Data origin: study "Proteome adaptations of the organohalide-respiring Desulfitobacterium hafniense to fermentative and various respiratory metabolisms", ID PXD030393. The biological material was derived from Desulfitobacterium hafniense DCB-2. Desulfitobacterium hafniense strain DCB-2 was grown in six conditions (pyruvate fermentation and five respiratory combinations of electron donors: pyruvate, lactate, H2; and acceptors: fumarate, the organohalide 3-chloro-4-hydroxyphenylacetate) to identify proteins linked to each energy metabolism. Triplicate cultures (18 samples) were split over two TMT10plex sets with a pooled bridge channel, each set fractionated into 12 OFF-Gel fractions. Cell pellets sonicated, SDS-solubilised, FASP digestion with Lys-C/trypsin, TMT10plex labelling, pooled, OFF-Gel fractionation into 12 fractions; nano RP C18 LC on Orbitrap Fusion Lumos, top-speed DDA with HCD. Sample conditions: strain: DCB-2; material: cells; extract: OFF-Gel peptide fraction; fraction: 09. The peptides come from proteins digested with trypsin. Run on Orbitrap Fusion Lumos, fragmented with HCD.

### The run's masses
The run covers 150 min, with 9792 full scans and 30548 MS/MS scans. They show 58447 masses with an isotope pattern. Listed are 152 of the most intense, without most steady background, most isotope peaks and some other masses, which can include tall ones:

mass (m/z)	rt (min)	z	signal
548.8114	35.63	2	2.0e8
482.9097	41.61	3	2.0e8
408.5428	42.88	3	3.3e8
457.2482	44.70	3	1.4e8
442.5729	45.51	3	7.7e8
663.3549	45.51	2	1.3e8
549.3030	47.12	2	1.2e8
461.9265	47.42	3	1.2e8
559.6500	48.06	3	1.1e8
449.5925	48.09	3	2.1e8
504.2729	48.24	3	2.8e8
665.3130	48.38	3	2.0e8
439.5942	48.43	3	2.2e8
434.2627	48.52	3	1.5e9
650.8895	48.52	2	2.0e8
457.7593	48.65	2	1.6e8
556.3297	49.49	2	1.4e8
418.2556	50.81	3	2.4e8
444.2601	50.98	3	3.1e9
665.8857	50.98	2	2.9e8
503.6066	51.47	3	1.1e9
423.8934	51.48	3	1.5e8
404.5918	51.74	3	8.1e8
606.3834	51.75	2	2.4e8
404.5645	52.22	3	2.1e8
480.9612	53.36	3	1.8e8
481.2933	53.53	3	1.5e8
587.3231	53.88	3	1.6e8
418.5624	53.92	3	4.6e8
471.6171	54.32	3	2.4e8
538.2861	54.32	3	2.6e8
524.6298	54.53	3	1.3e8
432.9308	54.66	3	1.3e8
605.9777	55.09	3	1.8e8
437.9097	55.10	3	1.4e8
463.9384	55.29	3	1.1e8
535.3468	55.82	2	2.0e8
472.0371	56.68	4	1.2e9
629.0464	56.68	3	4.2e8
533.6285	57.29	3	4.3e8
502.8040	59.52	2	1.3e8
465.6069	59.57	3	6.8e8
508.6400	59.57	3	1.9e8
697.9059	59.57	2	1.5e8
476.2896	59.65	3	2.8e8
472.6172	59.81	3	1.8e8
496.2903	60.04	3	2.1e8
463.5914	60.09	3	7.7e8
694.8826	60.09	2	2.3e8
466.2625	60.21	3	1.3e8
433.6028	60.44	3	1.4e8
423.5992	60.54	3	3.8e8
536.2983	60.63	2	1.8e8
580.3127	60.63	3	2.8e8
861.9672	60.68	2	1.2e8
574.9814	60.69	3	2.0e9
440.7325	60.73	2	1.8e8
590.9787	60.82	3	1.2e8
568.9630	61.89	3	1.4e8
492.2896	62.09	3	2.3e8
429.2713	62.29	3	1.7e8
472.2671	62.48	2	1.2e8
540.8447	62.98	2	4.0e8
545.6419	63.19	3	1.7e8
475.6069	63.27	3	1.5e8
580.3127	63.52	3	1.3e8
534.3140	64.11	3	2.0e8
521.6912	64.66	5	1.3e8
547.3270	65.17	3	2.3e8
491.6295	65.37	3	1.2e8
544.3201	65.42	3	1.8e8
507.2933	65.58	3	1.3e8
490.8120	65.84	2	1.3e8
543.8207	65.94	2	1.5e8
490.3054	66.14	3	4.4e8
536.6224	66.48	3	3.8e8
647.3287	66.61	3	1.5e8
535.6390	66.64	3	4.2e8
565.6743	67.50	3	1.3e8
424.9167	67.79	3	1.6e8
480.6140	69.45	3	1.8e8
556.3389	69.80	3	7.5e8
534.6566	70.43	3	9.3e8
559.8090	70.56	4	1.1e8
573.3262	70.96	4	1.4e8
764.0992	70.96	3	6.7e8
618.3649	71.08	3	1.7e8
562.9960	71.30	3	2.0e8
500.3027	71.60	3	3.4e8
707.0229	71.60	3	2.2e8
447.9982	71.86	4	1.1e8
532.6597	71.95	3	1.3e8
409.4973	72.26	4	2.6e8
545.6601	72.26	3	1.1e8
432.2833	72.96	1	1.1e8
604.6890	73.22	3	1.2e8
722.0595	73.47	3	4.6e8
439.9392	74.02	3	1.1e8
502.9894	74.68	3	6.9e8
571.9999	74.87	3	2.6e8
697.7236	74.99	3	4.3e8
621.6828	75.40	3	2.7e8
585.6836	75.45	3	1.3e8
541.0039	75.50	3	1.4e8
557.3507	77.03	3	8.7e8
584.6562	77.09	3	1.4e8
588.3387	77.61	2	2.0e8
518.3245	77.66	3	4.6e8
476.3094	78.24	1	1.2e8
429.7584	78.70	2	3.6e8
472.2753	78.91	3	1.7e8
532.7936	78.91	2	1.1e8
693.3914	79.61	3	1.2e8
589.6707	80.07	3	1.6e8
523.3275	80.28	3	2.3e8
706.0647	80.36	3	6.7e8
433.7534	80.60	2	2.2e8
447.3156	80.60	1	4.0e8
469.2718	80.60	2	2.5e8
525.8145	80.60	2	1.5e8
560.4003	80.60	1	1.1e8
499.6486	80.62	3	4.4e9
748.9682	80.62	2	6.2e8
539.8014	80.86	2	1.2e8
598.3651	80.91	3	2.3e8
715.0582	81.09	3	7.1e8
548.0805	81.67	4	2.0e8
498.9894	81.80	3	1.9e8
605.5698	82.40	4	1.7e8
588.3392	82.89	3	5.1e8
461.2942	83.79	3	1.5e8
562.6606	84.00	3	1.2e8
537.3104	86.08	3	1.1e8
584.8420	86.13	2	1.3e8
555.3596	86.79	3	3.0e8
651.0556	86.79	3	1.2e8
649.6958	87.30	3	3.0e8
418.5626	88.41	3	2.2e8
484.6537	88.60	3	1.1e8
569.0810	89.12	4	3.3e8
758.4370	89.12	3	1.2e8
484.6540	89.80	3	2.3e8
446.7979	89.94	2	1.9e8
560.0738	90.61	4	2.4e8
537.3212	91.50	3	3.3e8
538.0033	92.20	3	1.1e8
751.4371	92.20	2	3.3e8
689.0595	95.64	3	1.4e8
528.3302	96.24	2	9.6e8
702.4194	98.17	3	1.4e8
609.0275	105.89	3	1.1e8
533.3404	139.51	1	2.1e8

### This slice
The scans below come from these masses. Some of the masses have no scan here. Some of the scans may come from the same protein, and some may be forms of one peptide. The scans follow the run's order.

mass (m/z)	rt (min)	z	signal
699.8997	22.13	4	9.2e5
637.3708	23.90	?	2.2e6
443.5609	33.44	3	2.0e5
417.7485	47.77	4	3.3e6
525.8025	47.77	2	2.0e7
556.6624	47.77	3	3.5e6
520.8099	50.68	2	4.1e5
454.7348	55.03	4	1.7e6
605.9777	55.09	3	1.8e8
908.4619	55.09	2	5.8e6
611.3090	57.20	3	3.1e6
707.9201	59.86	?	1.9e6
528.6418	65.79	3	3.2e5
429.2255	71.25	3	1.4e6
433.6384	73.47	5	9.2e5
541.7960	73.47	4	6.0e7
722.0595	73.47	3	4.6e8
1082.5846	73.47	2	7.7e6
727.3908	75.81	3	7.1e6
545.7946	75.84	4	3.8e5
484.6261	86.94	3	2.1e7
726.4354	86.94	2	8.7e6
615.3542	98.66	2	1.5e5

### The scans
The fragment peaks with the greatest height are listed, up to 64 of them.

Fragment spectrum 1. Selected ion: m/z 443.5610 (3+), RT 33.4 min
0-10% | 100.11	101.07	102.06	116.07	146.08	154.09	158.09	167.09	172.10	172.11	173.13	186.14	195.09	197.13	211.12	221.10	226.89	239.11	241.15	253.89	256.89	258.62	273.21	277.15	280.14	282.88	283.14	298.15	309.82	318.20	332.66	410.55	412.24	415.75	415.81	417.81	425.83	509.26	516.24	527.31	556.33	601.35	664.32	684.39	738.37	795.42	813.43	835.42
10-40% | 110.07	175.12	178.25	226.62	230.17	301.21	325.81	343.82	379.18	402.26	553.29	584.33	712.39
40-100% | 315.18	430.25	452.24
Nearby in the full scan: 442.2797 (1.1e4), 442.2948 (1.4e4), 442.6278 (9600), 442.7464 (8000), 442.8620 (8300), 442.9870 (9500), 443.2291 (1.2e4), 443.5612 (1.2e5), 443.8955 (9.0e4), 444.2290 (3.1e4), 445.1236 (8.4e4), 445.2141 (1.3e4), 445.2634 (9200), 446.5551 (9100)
Peptide call: [TMT6plex]-AEPGQTHGM[Oxidation]R
Conf.: 0.99
Source protein: Cupin 2 conserved barrel domain protein (Dhaf_4381, B8FVI4)
Peak assignments: b2 430.25; y3-CH4SO 315.18; y4-CH4SO 452.24; b4 584.33; immonium H 110.07; y5-CH4SO 553.29; b1 301.21; a2 402.26; y4-CH4SO++ 226.62; y1 175.12; b5 712.39; whole tag 230.17; y3 379.18; immonium Q 101.07; a5 684.39; a4 556.33; int HG 195.09; a1 273.21; b2-H2O 412.24; y7-CH4SO 738.37; y1-NH3 158.09; b6 813.43; int PGQ 283.14; int TH 239.11; b3 527.31; immonium E 102.06; y8-CH4SO 835.42; y4++ 258.62; y4 516.24; int TH-H2O 221.10; b6-H2O 795.42; int TH-CO 211.12; int HG-CO 167.09

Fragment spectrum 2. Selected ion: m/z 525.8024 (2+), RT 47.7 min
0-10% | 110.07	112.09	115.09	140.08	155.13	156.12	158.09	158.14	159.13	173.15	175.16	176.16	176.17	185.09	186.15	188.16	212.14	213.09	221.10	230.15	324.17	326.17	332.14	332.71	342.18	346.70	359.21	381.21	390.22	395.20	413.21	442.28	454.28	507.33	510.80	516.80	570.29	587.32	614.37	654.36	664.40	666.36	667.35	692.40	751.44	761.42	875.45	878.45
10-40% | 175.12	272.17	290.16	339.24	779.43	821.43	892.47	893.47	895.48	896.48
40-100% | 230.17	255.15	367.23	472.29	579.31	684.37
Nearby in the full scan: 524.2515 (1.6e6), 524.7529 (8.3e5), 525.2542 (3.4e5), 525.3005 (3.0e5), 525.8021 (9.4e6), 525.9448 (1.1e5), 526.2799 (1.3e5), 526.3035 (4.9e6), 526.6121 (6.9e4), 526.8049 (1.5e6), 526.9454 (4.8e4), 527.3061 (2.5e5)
Peptide call: [TMT6plex]-HPDLSPR
Conf.: 0.99
Source protein: Formylmethanofuran dehydrogenase subunit E region (Dhaf_2992, B8FYU2)
Peak assignments: y4 472.29; whole tag 230.17; y6 684.37; b1 367.23; b3 579.31; y2-NH3 255.15; a1 339.24; y2 272.17; y1 175.12; b5 779.43; int PD 213.09; y4-H2O 454.28; int PDLS 413.21; b4 692.40; y3-NH3 342.18; b5-H2O 761.42; y6-NH3 667.35; int PDL 326.17; y3 359.21; y1-NH3 158.09; y5 587.32; a5 751.44; y5-NH3 570.29; immonium H 110.07; b5-H2O++ 381.21; b4++ 346.70; int SP 185.09; a4 664.40; precursor-H2O++ 516.80; y6-H2O 666.36; b5++ 390.22; immonium R-NH3 112.09

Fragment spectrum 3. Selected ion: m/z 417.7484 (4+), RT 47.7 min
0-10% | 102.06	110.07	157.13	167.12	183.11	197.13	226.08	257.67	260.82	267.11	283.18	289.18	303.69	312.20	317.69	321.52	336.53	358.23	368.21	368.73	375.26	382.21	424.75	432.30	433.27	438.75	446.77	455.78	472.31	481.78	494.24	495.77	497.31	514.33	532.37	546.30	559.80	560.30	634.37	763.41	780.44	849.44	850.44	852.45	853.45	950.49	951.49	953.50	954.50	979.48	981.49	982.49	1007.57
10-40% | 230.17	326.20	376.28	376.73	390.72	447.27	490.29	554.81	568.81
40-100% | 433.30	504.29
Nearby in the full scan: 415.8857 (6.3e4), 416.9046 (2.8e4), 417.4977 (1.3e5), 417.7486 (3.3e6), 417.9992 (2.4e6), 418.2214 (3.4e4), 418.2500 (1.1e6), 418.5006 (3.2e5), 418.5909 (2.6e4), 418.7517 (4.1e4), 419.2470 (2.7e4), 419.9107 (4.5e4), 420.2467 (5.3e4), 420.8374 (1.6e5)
Peptide call: [TMT6plex]-QRHEINEVGK[TMT6plex]
Conf.: 0.99
Source protein: Lysine 2,3-aminomutase YodO family protein (Dhaf_1337, B8G275)
Peak assignments: y2 433.30; b6++ 504.29; b4++ 390.72; b7++ 568.81; y1 376.28; whole tag 230.17; b5++ 447.27; b3++ 326.20; b4-NH3++ 382.21; immonium E 102.06; b3-NH3++ 317.69; b6-NH3++ 495.77; b2 514.33; immonium H 110.07; y3 532.37; b3-NH3 634.37; b2-NH3 497.31; b2++ 257.67; b7-NH3++ 560.30; b4 780.44; b4-NH3 763.41; b1 358.23; b4+++ 260.82; b6 1007.57; int HE 267.11; b5-NH3++ 438.75; b6+++ 336.53; b7-H2O++ 559.80; int HEIN 494.24

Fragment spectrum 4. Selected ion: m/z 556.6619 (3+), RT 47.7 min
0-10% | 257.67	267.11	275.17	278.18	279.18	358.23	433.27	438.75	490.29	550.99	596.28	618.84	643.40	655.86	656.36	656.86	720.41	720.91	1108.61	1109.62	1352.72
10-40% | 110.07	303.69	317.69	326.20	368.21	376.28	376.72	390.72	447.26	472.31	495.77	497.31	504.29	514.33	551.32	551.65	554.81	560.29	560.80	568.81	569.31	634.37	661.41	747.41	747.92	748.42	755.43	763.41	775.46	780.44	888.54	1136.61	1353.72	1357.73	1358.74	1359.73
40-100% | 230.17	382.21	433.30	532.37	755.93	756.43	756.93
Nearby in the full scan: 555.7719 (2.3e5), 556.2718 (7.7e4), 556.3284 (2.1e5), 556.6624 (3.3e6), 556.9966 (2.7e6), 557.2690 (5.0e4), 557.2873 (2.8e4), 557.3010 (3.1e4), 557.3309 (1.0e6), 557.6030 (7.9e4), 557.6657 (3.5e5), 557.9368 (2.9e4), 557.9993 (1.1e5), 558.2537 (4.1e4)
The same neutral mass as scan 3, in a different charge state and at about the same time. Recurring here: that scan's b4, b4++, b5++, b6++, b7++, y1, y2 and y3.
Peptide call: [TMT6plex]-QRHEINEVGK[TMT6plex]
Conf.: 0.99
Source protein: Lysine 2,3-aminomutase YodO family protein (Dhaf_1337, B8G275)
Peak assignments: y2 433.30; y3 532.37; whole tag 230.17; b4-NH3++ 382.21; b4++ 390.72; y8-NH3++ 569.31; b7++ 568.81; y5 775.46; b3-NH3++ 317.69; b6++ 504.29; y4 661.41; immonium H 110.07; b3-NH3 634.37; precursor-NH3+++ 13C2 551.65; b4-NH3 763.41; b2-NH3 497.31; y6 888.54; y1 376.28; b7 1136.61; b6-NH3++ 495.77; precursor-NH3+++ 13C 551.32; b2 514.33; b7-NH3++ 13C 560.80; b4 780.44; b7-NH3++ 560.29; b3++ 326.20; b5++ 447.26; b2++ 257.67; b1 358.23; a7 13C 1109.62; y4-H2O 643.40; b5-NH3++ 438.75; a7 1108.61; precursor-NH3+++ 550.99; int HE 267.11

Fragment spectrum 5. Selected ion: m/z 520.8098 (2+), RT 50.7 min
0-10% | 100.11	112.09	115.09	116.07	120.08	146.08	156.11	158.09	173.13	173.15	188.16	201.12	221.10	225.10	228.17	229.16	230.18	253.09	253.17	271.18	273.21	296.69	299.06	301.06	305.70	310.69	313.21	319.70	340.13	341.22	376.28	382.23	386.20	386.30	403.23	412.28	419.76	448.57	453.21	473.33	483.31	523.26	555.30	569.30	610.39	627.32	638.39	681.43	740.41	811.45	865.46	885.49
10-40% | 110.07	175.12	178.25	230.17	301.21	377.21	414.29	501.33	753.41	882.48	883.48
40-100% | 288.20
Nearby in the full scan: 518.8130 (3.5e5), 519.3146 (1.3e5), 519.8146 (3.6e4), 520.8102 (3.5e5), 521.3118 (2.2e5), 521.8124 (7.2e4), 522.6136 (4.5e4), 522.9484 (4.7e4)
Peptide call: [TMT6plex]-AISHDLR
Conf.: 0.99
Source protein: histidine kinase (Dhaf_4625, B8FXM5)
Peak assignments: y2 288.20; b5 753.41; y1 175.12; whole tag 230.17; b3 501.33; b5++ 377.21; b1 301.21; immonium H 110.07; b2 414.29; y2-NH3 271.18; y1-NH3 158.09; a1 273.21; a2 386.30; int SHD 340.13; int HD 253.09; y5 627.32; y6 740.41; b4 638.39; int IS 201.12; int SH 225.10; b4++ 319.70; a3 473.33; a4 610.39; int ISHD 453.21; b3-H2O 483.31; b4-H2O++ 310.69; y4-NH3 523.26; y3-NH3 386.20; y3 403.23; immonium R-NH3 112.09; int IS-CO 173.13

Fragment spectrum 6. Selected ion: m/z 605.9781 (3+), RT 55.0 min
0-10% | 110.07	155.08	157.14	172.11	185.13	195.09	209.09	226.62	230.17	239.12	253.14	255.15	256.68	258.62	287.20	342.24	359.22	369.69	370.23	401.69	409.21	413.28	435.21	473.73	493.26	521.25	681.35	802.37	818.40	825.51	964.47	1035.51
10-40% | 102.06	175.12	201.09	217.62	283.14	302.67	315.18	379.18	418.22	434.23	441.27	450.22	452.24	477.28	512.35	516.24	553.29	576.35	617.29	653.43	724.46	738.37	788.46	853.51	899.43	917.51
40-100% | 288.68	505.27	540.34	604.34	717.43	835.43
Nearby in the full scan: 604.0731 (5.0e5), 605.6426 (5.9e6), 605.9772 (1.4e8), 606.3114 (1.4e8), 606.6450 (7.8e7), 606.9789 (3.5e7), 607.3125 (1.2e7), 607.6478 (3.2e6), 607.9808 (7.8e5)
Against scan 1, the neutral mass is about 487.25 Da heavier. Recurring here: that scan's y1, y3, y4 and y4++. Moved by the same mass: scan 1's b1 to 788.46 (b6 here), b2 to 917.51 (b7 here).
Peptide call: [TMT6plex]-GM[Oxidation]AVLAEPGQTHGM[Oxidation]R
Conf.: 0.99
Source protein: Cupin 2 conserved barrel domain protein (Dhaf_4381, B8FVI4)
Peak assignments: b4 604.34; b3 505.27; y8-CH4SO 835.43; b4-CH4SO 540.34; b5 717.43; y8-CH4SO++ 418.22; b5-CH4SO 653.43; b2 434.23; b3-CH4SO 441.27; y8++ 450.22; y5-CH4SO 553.29; y4-CH4SO 452.24; b6-CH4SO 724.46; y7-CH4SO 738.37; y3-CH4SO 315.18; b6 788.46; int PGQ 283.14; a3 477.28; b7-CH4SO 853.51; y8 899.43; a4 576.35; y3 379.18; immonium E 102.06; y1 175.12; y4 516.24; y5 617.29; b7 917.51; y10-CH4SO 1035.51; b1 287.20; immonium H 110.07; b2-CH4SO 370.23; y6-CH4SO 681.35; y7-CH4SO++ 369.69; y7 802.37; y9-CH4SO 964.47; y7++ 401.69; y4-CH4SO++ 226.62; whole tag 230.17; int PGQTH 521.25; y4++ 258.62

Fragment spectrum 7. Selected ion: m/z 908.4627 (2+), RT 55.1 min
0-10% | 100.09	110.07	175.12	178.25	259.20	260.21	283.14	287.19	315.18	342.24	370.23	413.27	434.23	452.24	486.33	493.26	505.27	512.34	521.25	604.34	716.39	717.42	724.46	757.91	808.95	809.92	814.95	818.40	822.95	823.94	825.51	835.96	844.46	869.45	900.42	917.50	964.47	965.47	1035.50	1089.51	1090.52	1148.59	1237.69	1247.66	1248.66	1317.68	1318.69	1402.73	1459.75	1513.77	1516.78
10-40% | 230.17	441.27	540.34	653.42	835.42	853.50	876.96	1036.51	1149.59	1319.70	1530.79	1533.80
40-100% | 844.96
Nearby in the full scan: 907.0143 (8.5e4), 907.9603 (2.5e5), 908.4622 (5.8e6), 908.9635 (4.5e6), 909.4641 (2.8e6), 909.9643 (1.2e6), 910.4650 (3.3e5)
Same neutral mass as scan 6, in a different charge state and at about the same time. The peaks in common include that scan's b1, b2, b3, b4, b5, b7 and y1.
Peptide call: [TMT6plex]-GM[Oxidation]AVLAEPGQTHGM[Oxidation]R
Conf.: 0.90
Source protein: Cupin 2 conserved barrel domain protein (Dhaf_4381, B8FVI4)
Peak assignments: y8-CH4SO 835.42; b7-CH4SO 853.50; b4-CH4SO 540.34; b3-CH4SO 441.27; b5-CH4SO 653.42; whole tag 230.17; b6-CH4SO 724.46; y11-CH4SO 1148.59; y10-CH4SO 1035.50; b1 287.19; y1 175.12; immonium H 110.07; b2-CH4SO 370.23; b4 604.34; b7 917.50; y4-CH4SO 452.24; y13-CH4SO 1318.69; y9-CH4SO 13C 965.47; b3 505.27; b2 434.23; y9-CH4SO 964.47; y3-CH4SO 315.18; a1 259.20; b5 717.42; y12-CH4SO 1247.66

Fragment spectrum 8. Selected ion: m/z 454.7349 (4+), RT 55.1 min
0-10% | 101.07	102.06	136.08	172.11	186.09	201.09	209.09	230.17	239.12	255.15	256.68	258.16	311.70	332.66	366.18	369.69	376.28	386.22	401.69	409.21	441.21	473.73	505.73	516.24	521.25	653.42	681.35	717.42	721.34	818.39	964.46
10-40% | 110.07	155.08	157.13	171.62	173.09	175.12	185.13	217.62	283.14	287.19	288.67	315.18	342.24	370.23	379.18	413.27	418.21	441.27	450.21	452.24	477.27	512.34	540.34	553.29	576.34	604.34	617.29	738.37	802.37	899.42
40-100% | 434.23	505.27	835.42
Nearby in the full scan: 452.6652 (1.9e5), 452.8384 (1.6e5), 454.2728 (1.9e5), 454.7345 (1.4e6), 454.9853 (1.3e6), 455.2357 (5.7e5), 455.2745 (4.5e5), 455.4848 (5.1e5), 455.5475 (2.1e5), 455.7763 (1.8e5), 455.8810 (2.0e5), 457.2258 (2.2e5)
Same neutral mass as scan 7, in a different charge state and at about the same time. Recurring here: that scan's b1, b2, b3, b4, b5 and y1.
Peptide call: [TMT6plex]-GM[Oxidation]AVLAEPGQTHGM[Oxidation]R
Conf.: 0.99
Source protein: Cupin 2 conserved barrel domain protein (Dhaf_4381, B8FVI4)
Peak assignments: b3 505.27; b2 434.23; y8-CH4SO 835.42; a3 477.27; b4 604.34; y8++ 450.21; y8-CH4SO++ 418.21; y7-CH4SO 738.37; b1 287.19; b3-CH4SO 441.27; y5-CH4SO 553.29; y4-CH4SO 452.24; int LA 185.13; y3-CH4SO 315.18; int LA-CO 157.13; int PGQ 283.14; b2-CH4SO 370.23; b4-CH4SO 540.34; y8 899.42; immonium H 110.07; int AE-CO 173.09; y3 379.18; y5 617.29; y7 802.37; y1 175.12; a4 576.34; int PG 155.08; whole tag 230.17; y4 516.24; y7-CH4SO++ 369.69; y6-CH4SO 681.35; int AE 201.09; y7++ 401.69; b5 717.42; immonium E 102.06; y9-H2O++ 505.73; b5-CH4SO 653.42; int GQ 186.09; int TH 239.12; immonium Q 101.07; y8-H2O++ 441.21; y2-CH4SO 258.16; int PGQTH 521.25; y9-CH4SO 964.46

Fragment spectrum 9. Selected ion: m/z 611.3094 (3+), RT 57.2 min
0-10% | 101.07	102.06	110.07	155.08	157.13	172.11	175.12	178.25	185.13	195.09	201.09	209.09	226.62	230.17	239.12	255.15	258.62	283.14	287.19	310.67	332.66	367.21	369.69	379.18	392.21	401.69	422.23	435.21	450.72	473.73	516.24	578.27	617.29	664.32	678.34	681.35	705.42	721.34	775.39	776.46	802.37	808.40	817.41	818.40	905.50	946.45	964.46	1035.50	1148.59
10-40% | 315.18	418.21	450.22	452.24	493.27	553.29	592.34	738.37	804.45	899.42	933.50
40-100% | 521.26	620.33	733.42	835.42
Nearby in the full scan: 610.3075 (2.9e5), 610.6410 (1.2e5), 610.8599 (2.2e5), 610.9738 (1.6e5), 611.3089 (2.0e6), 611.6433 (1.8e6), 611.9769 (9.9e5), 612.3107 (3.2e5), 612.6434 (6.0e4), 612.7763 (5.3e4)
Compared with scan 6, this peptide measures about 15.99 Da heavier. Shared peaks include that scan's y1, y3, y4, y4++, y5, y7, y7++ and y8. Shifted by that mass: that scan's b2 to 450.22, b3 to 521.26, b4 to 620.33, b5 to 733.42, b6 to 804.45.
Peptide call: [TMT6plex]-GM[Dioxidation]AVLAEPGQTHGM[Oxidation]R
Conf.: 0.90
Source protein: Cupin 2 conserved barrel domain protein (Dhaf_4381, B8FVI4)
Peak assignments: b4 620.33; b5 733.42; y8-CH4SO 835.42; b3 521.26; b6 804.45; a4 592.34; b7 933.50; y7-CH4SO 738.37; a3 493.27; y5-CH4SO 553.29; b2 450.22; y8 899.42; y4-CH4SO 452.24; y3-CH4SO 315.18; y10-CH4SO 1035.50; int PGQ 283.14; immonium E 102.06; y3 379.18; y6-CH4SO 681.35; a7 905.50; y7 802.37; y5 617.29; y9-CH4SO 964.46; a5 705.42; y4 516.24; y1 175.12; whole tag 230.17; int PG 155.08; immonium H 110.07; int AE 201.09; a6 776.46; y7++ 401.69; int LA 185.13; y4-CH4SO++ 226.62; y7-CH4SO++ 369.69; int TH 239.12; b1 287.19; y11-CH4SO 1148.59; int HG 195.09; int LA-CO 157.13; a2 422.23; y4++ 258.62; int PGQTHG 578.27; immonium Q 101.07

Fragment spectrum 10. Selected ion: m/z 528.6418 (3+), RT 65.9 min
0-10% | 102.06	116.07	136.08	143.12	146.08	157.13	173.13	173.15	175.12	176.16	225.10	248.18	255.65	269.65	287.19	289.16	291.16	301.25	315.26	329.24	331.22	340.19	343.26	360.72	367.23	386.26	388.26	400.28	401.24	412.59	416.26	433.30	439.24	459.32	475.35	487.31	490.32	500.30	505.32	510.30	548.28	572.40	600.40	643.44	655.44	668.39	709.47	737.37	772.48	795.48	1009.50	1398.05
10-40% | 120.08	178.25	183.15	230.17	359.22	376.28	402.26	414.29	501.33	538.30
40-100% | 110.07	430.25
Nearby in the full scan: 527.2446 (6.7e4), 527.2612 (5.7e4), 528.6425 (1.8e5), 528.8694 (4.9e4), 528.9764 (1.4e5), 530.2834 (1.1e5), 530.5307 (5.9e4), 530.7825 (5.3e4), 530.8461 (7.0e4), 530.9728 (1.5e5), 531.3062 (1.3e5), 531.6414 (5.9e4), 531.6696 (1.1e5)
Peptide call: [TMT6plex]-GNHPIEALM[Oxidation]K[TMT6plex]
Conf.: 0.95
Source protein: Sporulation protein YtfJ (Dhaf_3422, B8FPK8)
Peak assignments: immonium H 110.07; whole tag 230.17; y1 376.28; b3 538.30; b2 401.24; y5-CH4SO 772.48; a3 510.30; y2-CH4SO 459.32; b3++ 269.65; y3-CH4SO 572.40; b6++ 439.24; int PIE 340.19; y4-CH4SO 643.44; b1 287.19; immonium E 102.06

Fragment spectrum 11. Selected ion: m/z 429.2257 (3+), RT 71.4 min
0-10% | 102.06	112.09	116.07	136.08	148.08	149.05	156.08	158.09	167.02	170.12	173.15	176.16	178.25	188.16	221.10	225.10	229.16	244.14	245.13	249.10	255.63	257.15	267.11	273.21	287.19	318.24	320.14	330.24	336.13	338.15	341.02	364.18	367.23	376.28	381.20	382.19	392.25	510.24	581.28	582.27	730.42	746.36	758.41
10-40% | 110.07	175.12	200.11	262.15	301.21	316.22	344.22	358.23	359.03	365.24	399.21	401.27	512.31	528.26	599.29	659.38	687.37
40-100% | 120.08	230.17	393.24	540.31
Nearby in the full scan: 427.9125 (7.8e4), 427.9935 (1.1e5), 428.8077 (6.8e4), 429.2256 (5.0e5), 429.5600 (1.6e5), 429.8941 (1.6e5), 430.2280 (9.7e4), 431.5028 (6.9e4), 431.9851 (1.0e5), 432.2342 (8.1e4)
Peptide call: [TMT6plex]-YFFAEHSR
Conf.: 0.99
Source protein: Heparan-alpha-glucosaminide N-acetyltransferase catalytic domain-containing protein (Dhaf_0080, B8FY44)
Peak assignments: immonium F 120.08; b1 393.24; b2 540.31; whole tag 230.17; immonium H 110.07; y3 399.21; y2 262.15; a1 365.24; y1 175.12; a2 512.31; b3 687.37; y5 599.29; y4 528.26; y3++ 200.11; a3 659.38; int EH 267.11; int EH-H2O 249.10; y4-H2O 510.24; immonium Y 136.08; int HS 225.10; y3-NH3 382.19; immonium E 102.06; b4 758.41; y1-NH3 158.09; y4-H2O++ 255.63; y3-H2O 381.20; y6 746.36; y2-NH3 245.13; y5-H2O 581.28; int AEH 338.15; a4 730.42; y2-H2O 244.14; immonium R-NH3 112.09; y5-NH3 582.27; int AEH-H2O 320.14

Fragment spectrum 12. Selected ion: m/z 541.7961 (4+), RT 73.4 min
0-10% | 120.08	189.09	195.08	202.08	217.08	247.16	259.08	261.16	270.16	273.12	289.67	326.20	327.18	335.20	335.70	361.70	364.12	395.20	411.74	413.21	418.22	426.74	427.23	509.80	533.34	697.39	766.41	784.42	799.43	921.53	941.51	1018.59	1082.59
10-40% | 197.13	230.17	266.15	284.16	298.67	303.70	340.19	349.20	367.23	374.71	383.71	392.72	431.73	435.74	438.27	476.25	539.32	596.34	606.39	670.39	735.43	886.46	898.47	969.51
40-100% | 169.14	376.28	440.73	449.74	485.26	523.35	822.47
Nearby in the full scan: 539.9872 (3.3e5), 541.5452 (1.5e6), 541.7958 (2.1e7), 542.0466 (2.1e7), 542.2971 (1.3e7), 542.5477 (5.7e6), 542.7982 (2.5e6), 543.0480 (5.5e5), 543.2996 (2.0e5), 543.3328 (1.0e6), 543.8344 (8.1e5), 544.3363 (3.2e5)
Peptide call: [TMT6plex]-HATGTSNAIPVSEM[Oxidation]FK[TMT6plex]
Conf.: 0.99
Source protein: ABC transporter substrate-binding protein (Dhaf_1947, B8FR72)
Peak assignments: int PV-CO 169.14; b8++ 485.26; y2 523.35; y1 376.28; b7++ 449.74; b7-H2O++ 440.73; y5-CH4SO 822.47; int PV 197.13; y3-CH4SO 606.39; b6-H2O++ 383.71; whole tag 230.17; y5 886.46; int PVS 284.16; b5-H2O++ 340.19; b1 367.23; b8 969.51; b2 438.27; y3-CH4SO++ 303.70; b5++ 349.20; y3 670.39; int PVS-H2O 266.15; b7 898.47; b6++ 392.72; b3 539.32; b4 596.34; b8-H2O++ 476.25; y4-CH4SO 735.43; b4++ 298.67; y3++ 335.70; b5 697.39; int SN 202.08; b9 1082.59; immonium F 120.08; int SE 217.08; b6-H2O 766.41; b6 784.42; y7-CH4SO 1018.59; int PVSE 413.21; b3++ 270.16; int TS 189.09; y6-CH4SO 921.53; int SNA 273.12; b4-H2O++ 289.67; a8 941.51; y4 799.43; int SEM[Oxidation] 364.12; b3-H2O++ 261.16; y3-NH3++ 327.18

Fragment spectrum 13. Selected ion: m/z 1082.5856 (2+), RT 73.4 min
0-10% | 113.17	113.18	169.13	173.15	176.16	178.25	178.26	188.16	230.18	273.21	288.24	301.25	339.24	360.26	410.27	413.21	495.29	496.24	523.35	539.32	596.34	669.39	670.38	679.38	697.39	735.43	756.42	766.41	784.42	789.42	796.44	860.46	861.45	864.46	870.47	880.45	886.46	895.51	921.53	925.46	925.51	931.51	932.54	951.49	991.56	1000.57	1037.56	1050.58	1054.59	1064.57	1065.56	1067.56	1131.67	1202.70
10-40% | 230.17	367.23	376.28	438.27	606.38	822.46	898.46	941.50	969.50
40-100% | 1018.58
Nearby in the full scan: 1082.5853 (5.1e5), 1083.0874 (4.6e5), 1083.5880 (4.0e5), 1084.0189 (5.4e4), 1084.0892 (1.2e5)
Same neutral mass as scan 12, at another charge and at about the same time. Recurring here: that scan's b5, b6, b7, b8, y1, y2, y3 and y5.
Peptide call: [TMT6plex]-HATGTSNAIPVSEM[Oxidation]FK[TMT6plex]
Conf.: 0.99
Source protein: ABC transporter substrate-binding protein (Dhaf_1947, B8FR72)
Peak assignments: y7-CH4SO 1018.58; b8 969.50; b7 898.46; whole tag 230.17; a8 941.50; b1 367.23; b2 438.27; y5-CH4SO 822.46; y3-CH4SO 606.38; y1 376.28; y2 523.35; b3 539.32; a1 339.24; precursor-CH4SO++ 1050.58; b7-H2O 880.45; y4-CH4SO 735.43; b4 596.34; a7 870.47; b6 784.42; b5 697.39; a5 669.39; b9-H2O 1064.57; b8-H2O 951.49; a2 410.27; int PVSE 413.21; y5 886.46; b6-H2O 766.41; y6-CH4SO 921.53; y3 670.38; a6 756.42; b5-H2O 679.38; y8-CH4SO 1131.67; b9-NH3 1065.56; y9-CH4SO 1202.70

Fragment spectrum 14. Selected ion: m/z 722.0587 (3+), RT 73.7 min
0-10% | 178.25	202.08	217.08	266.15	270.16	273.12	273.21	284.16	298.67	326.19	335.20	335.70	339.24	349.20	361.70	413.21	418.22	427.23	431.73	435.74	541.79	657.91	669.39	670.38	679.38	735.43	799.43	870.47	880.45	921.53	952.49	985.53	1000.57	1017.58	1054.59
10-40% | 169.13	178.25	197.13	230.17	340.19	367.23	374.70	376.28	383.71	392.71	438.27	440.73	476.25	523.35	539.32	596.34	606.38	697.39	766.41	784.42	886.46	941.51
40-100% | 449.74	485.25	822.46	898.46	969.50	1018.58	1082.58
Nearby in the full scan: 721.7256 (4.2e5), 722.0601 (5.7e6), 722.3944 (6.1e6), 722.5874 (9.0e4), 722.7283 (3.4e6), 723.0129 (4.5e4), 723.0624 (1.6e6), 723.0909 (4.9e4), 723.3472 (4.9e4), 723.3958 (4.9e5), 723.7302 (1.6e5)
Same neutral mass as scan 12, in a different charge state and at about the same time. Recurring here: that scan's b8++, b9, y1, y2, y3, y3++, y4 and y5.
Peptide call: [TMT6plex]-HATGTSNAIPVSEM[Oxidation]FK[TMT6plex]
Conf.: 0.99
Source protein: ABC transporter substrate-binding protein (Dhaf_1947, B8FR72)
Peak assignments: y7-CH4SO 1018.58; b8 969.50; b8++ 485.25; b9 1082.58; y5-CH4SO 822.46; b7 898.46; b7++ 449.74; b7-H2O++ 440.73; int PV-CO 169.13; y1 376.28; y2 523.35; b1 367.23; y5 886.46; whole tag 230.17; b2 438.27; y3-CH4SO 606.38; a8 941.51; b3 539.32; b6-H2O++ 383.71; b5 697.39; b6 784.42; int PV 197.13; b4 596.34; b6-H2O 766.41; b6++ 392.71; b8-H2O++ 476.25; b5-H2O++ 340.19; y4-CH4SO 735.43; y6-CH4SO 921.53; y3 670.38; b5++ 349.20; a9 1054.59; b3++ 270.16; int PVSE 413.21; b7-H2O 880.45; b4++ 298.67; b9++ 541.79; y4 799.43; a1 339.24; int SN 202.08; int PVS 284.16; y6 985.53; b5-H2O 679.38; int SNA 273.12; a5 669.39; a7 870.47; int SE 217.08; int PVS-H2O 266.15; y3++ 335.70

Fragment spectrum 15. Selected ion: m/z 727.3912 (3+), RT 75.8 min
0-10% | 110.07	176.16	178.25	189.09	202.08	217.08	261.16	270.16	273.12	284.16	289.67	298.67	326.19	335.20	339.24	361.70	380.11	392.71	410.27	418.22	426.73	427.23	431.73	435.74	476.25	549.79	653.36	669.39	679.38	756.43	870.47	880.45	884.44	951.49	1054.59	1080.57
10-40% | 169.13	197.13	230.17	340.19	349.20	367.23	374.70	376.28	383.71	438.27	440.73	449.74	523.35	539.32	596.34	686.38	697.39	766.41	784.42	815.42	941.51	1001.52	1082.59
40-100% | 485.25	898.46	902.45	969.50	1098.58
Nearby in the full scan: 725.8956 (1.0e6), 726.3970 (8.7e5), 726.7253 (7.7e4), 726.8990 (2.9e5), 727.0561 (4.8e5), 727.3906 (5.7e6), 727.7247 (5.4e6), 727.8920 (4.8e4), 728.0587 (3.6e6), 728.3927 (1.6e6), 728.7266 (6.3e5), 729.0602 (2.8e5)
Compared with scan 13, the neutral mass is about 16.00 Da heavier. Recurring here: scan 13's b3, b4, b5, b6, b7, b8, y1 and y2. Moved by the same mass: scan 13's y3 to 686.38, y5 to 902.45.
Peptide call: [TMT6plex]-HATGTSNAIPVSEM[Dioxidation]FK[TMT6plex]
Conf.: 0.90
Source protein: ABC transporter substrate-binding protein (Dhaf_1947, B8FR72)
Peak assignments: y7 1098.58; y5 902.45; b8 969.50; b7 898.46; b8++ 485.25; int PV-CO 169.13; b7++ 449.74; whole tag 230.17; b7-H2O++ 440.73; b1 367.23; y1 376.28; y3 686.38; y2 523.35; b2 438.27; b6-H2O++ 383.71; a8 941.51; b3 539.32; b5-H2O++ 340.19; b4 596.34; y6 1001.52; y4 815.42; b5 697.39; b6 784.42; b6-H2O 766.41; b9 1082.59; b5++ 349.20; int PV 197.13; b6++ 392.71; b8-H2O++ 476.25; b4++ 298.67; a9 1054.59; y7++ 549.79; b5-H2O 679.38; int SEM[Dioxidation] 380.11; a1 339.24; b7-H2O 880.45; int PVS 284.16; int SN 202.08; b4-H2O++ 289.67; a7 870.47; b3++ 270.16; a5 669.39; y7-H2O 1080.57; a2 410.27; immonium H 110.07; b8-H2O 951.49; a6 756.43; y5-H2O 884.44; int SNA 273.12; int TS 189.09; int SE 217.08; b3-H2O++ 261.16

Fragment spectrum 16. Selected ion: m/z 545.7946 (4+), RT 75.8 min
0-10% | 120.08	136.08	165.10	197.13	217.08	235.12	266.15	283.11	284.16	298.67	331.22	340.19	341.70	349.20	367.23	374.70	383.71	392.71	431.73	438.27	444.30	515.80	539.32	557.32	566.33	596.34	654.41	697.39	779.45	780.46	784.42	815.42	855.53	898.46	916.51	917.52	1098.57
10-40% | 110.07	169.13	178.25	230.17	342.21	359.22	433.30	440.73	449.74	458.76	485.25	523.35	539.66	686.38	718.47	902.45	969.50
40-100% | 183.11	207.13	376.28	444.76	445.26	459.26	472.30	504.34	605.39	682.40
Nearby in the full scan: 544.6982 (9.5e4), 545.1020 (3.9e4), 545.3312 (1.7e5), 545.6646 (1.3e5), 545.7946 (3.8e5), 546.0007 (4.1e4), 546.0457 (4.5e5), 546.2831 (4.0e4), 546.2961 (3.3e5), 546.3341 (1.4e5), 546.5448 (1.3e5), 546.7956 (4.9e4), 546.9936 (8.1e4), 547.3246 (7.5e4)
The same neutral mass as scan 15, in a different charge state and at about the same time. Recurring here: that scan's b8, b8++, y1, y2, y3, y4, y5 and y7.
Peptide call: [TMT6plex]-HATGTSNAIPVSEM[Dioxidation]FK[TMT6plex]
Conf.: 0.90
Source protein: ABC transporter substrate-binding protein (Dhaf_1947, B8FR72)
Peak assignments: y1 376.28; whole tag 230.17; b8++ 485.25; immonium H 110.07; y5 902.45; b7++ 449.74; b7-H2O++ 440.73; y2 523.35; b8 969.50; y3 686.38; y7 1098.57; b7 898.46; immonium F 120.08; y4 815.42; b2 438.27; b6++ 392.71; b4 596.34; b6-H2O++ 383.71; b5++ 349.20; b1 367.23; b5-H2O++ 340.19; b5 697.39; b6 784.42; int PVS 284.16; int PVS-H2O 266.15; b3 539.32; b4++ 298.67

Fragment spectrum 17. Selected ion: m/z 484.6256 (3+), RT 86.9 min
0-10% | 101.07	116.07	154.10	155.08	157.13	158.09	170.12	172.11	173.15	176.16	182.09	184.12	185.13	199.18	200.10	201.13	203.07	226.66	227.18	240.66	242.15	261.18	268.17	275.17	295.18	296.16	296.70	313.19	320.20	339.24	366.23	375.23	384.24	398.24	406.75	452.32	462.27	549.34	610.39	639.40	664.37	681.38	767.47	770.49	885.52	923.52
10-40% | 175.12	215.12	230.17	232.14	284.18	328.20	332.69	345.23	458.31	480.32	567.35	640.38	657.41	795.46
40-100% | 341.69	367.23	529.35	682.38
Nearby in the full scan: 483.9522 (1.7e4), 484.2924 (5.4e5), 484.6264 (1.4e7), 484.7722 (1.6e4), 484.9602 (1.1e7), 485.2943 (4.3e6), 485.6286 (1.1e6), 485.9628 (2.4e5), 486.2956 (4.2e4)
Peptide call: [TMT6plex]-HLSDIQAIIGR
Conf.: 0.99
Source protein: Pyridinium-3,5-bisthiocarboxylic acid mononucleotide nickel insertion protein (larC, B8G2K7)
Peak assignments: b4 682.38; b1 367.23; y5 529.35; b4++ 341.69; y3 345.23; y4 458.31; y6 657.41; y6-NH3 640.38; b4-H2O++ 332.69; y1 175.12; y2 232.14; whole tag 230.17; b3++ 284.18; b2 480.32; y2-NH3 215.12; y3-NH3 328.20; b5 795.46; b3 567.35; b3-H2O++ 275.17; a1 339.24; int LS 201.13; immonium Q 101.07; y1-NH3 158.09; int IQA 313.19; int AI-CO 157.13; b4-H2O 664.37; int AI 185.13; int II-CO 199.18; b2++ 240.66; int QA 200.10; int QA-CO 172.11; b1++ 184.12; a5 767.47; b6++ 462.27; y7 770.49; int IQ 242.15; a2 452.32; b6 923.52; b5++ 398.24; b3-H2O 549.34; int SD 203.07; y8 885.52; int II 227.18

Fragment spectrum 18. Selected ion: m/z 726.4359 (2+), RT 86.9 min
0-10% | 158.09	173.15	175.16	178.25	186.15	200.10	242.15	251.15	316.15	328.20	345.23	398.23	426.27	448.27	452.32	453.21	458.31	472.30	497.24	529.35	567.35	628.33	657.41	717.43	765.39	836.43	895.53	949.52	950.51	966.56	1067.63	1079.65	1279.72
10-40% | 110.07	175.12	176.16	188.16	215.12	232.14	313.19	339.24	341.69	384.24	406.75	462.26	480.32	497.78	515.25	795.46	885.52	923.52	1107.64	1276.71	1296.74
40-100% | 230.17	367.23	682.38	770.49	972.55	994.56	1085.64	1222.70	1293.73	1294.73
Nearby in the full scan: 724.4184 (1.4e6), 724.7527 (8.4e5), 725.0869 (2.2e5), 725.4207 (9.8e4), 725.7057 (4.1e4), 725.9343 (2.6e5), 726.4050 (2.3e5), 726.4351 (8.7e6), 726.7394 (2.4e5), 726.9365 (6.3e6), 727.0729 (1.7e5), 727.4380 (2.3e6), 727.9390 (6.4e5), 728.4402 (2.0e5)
Same neutral mass as scan 17, at another charge and at about the same time. The peaks in common include that scan's y1, y2, y3, y4, y5, y6, y7 and y8.
Peptide call: [TMT6plex]-HLSDIQAIIGR
Conf.: 0.99
Source protein: Pyridinium-3,5-bisthiocarboxylic acid mononucleotide nickel insertion protein (larC, B8G2K7)
Peak assignments: y7 770.49; whole tag 230.17; y10 1085.64; b4 682.38; b1 367.23; y9 972.55; b7 994.56; b6++ 462.26; b6 923.52; a1 339.24; b5 795.46; y1 175.12; b7++ 497.78; b2 480.32; b8 1107.64; int IQA 313.19; y8 885.52; immonium H 110.07; y2 232.14; y2-NH3 215.12; y5 529.35; y3-NH3 328.20; y6 657.41; y3 345.23; b3 567.35; y1-NH3 158.09; int IQ 242.15; y4 458.31; b5++ 398.23; a2 452.32; int LSD 316.15; int IQAI 426.27; a7 966.56; a6 895.53; precursor-H2O++ 717.43; int QA 200.10; y10-H2O 1067.63; a8 1079.65

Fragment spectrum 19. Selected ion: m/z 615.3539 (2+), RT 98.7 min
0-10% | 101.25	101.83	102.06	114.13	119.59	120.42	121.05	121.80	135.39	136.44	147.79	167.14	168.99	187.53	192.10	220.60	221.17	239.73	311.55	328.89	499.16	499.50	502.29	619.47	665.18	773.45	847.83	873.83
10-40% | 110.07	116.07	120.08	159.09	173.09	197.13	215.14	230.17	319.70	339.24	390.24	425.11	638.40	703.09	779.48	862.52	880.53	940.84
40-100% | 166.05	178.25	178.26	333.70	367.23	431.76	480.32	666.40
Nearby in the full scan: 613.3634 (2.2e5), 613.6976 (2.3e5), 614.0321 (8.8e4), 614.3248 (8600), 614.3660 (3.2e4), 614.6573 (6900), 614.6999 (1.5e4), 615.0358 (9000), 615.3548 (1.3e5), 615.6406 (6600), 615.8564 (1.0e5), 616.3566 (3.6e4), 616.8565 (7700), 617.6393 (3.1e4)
Peptide call: [TMT6plex]-HLWLTAIM[Oxidation]
Conf.: 0.99
Source protein: Polysulphide reductase NrfD (Dhaf_0260, B8G0Q9)
Peak assignments: b2 480.32; y1 166.05; b1 367.23; b3 666.40; b5-H2O++ 431.76; whole tag 230.17; immonium W 159.09; b5-H2O 862.52; b4 779.48; a1 339.24; y2-CH4SO 215.14; b5 880.53; immonium H 110.07; int TA 173.09; a3 638.40; b4++ 390.24; y1-CH4SO 102.06

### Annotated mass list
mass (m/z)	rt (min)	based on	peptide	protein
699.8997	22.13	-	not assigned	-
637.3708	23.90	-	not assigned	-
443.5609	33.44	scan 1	[TMT6plex]-AEPGQTHGM[Oxidation]R	Cupin 2 conserved barrel domain protein (B8FVI4)
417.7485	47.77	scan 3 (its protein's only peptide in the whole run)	[TMT6plex]-QRHEINEVGK[TMT6plex]	Lysine 2,3-aminomutase YodO family protein (B8G275) (rests on one peptide)
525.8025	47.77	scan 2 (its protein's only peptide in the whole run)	[TMT6plex]-HPDLSPR	Formylmethanofuran dehydrogenase subunit E region (B8FYU2) (rests on one peptide)
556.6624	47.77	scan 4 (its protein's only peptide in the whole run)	[TMT6plex]-QRHEINEVGK[TMT6plex]	Lysine 2,3-aminomutase YodO family protein (B8G275) (rests on one peptide)
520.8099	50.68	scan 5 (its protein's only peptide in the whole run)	[TMT6plex]-AISHDLR	histidine kinase (B8FXM5) (rests on one peptide)
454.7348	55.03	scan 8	[TMT6plex]-GM[Oxidation]AVLAEPGQTHGM[Oxidation]R	Cupin 2 conserved barrel domain protein (B8FVI4)
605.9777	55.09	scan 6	[TMT6plex]-GM[Oxidation]AVLAEPGQTHGM[Oxidation]R	Cupin 2 conserved barrel domain protein (B8FVI4)
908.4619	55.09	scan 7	[TMT6plex]-GM[Oxidation]AVLAEPGQTHGM[Oxidation]R	Cupin 2 conserved barrel domain protein (B8FVI4)
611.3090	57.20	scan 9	[TMT6plex]-GM[Dioxidation]AVLAEPGQTHGM[Oxidation]R	Cupin 2 conserved barrel domain protein (B8FVI4)
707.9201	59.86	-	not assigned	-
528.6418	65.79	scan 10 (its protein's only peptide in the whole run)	[TMT6plex]-GNHPIEALM[Oxidation]K[TMT6plex]	Sporulation protein YtfJ (B8FPK8) (rests on one peptide)
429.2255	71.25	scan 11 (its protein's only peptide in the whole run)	[TMT6plex]-YFFAEHSR	Heparan-alpha-glucosaminide N-acetyltransferase catalytic domain-containing protein (B8FY44) (rests on one peptide)
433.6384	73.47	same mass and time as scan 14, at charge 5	[TMT6plex]-HATGTSNAIPVSEM[Oxidation]FK[TMT6plex]	ABC transporter substrate-binding protein (B8FR72)
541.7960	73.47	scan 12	[TMT6plex]-HATGTSNAIPVSEM[Oxidation]FK[TMT6plex]	ABC transporter substrate-binding protein (B8FR72)
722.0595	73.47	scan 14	[TMT6plex]-HATGTSNAIPVSEM[Oxidation]FK[TMT6plex]	ABC transporter substrate-binding protein (B8FR72)
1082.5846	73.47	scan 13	[TMT6plex]-HATGTSNAIPVSEM[Oxidation]FK[TMT6plex]	ABC transporter substrate-binding protein (B8FR72)
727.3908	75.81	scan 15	[TMT6plex]-HATGTSNAIPVSEM[Dioxidation]FK[TMT6plex]	ABC transporter substrate-binding protein (B8FR72)
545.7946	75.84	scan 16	[TMT6plex]-HATGTSNAIPVSEM[Dioxidation]FK[TMT6plex]	ABC transporter substrate-binding protein (B8FR72)
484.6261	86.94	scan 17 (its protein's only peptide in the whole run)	[TMT6plex]-HLSDIQAIIGR	larC (rests on one peptide)
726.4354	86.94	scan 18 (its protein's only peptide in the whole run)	[TMT6plex]-HLSDIQAIIGR	larC (rests on one peptide)
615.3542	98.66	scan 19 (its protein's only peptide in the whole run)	[TMT6plex]-HLWLTAIM[Oxidation]	Polysulphide reductase NrfD (B8G0Q9) (rests on one peptide)

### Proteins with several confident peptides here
- Scans 1, 6, 7, 8 and 9: 2 peptides of Cupin 2 conserved barrel domain protein (Dhaf_4381, B8FVI4). These scans cover residues 78-92 of its 117 residues.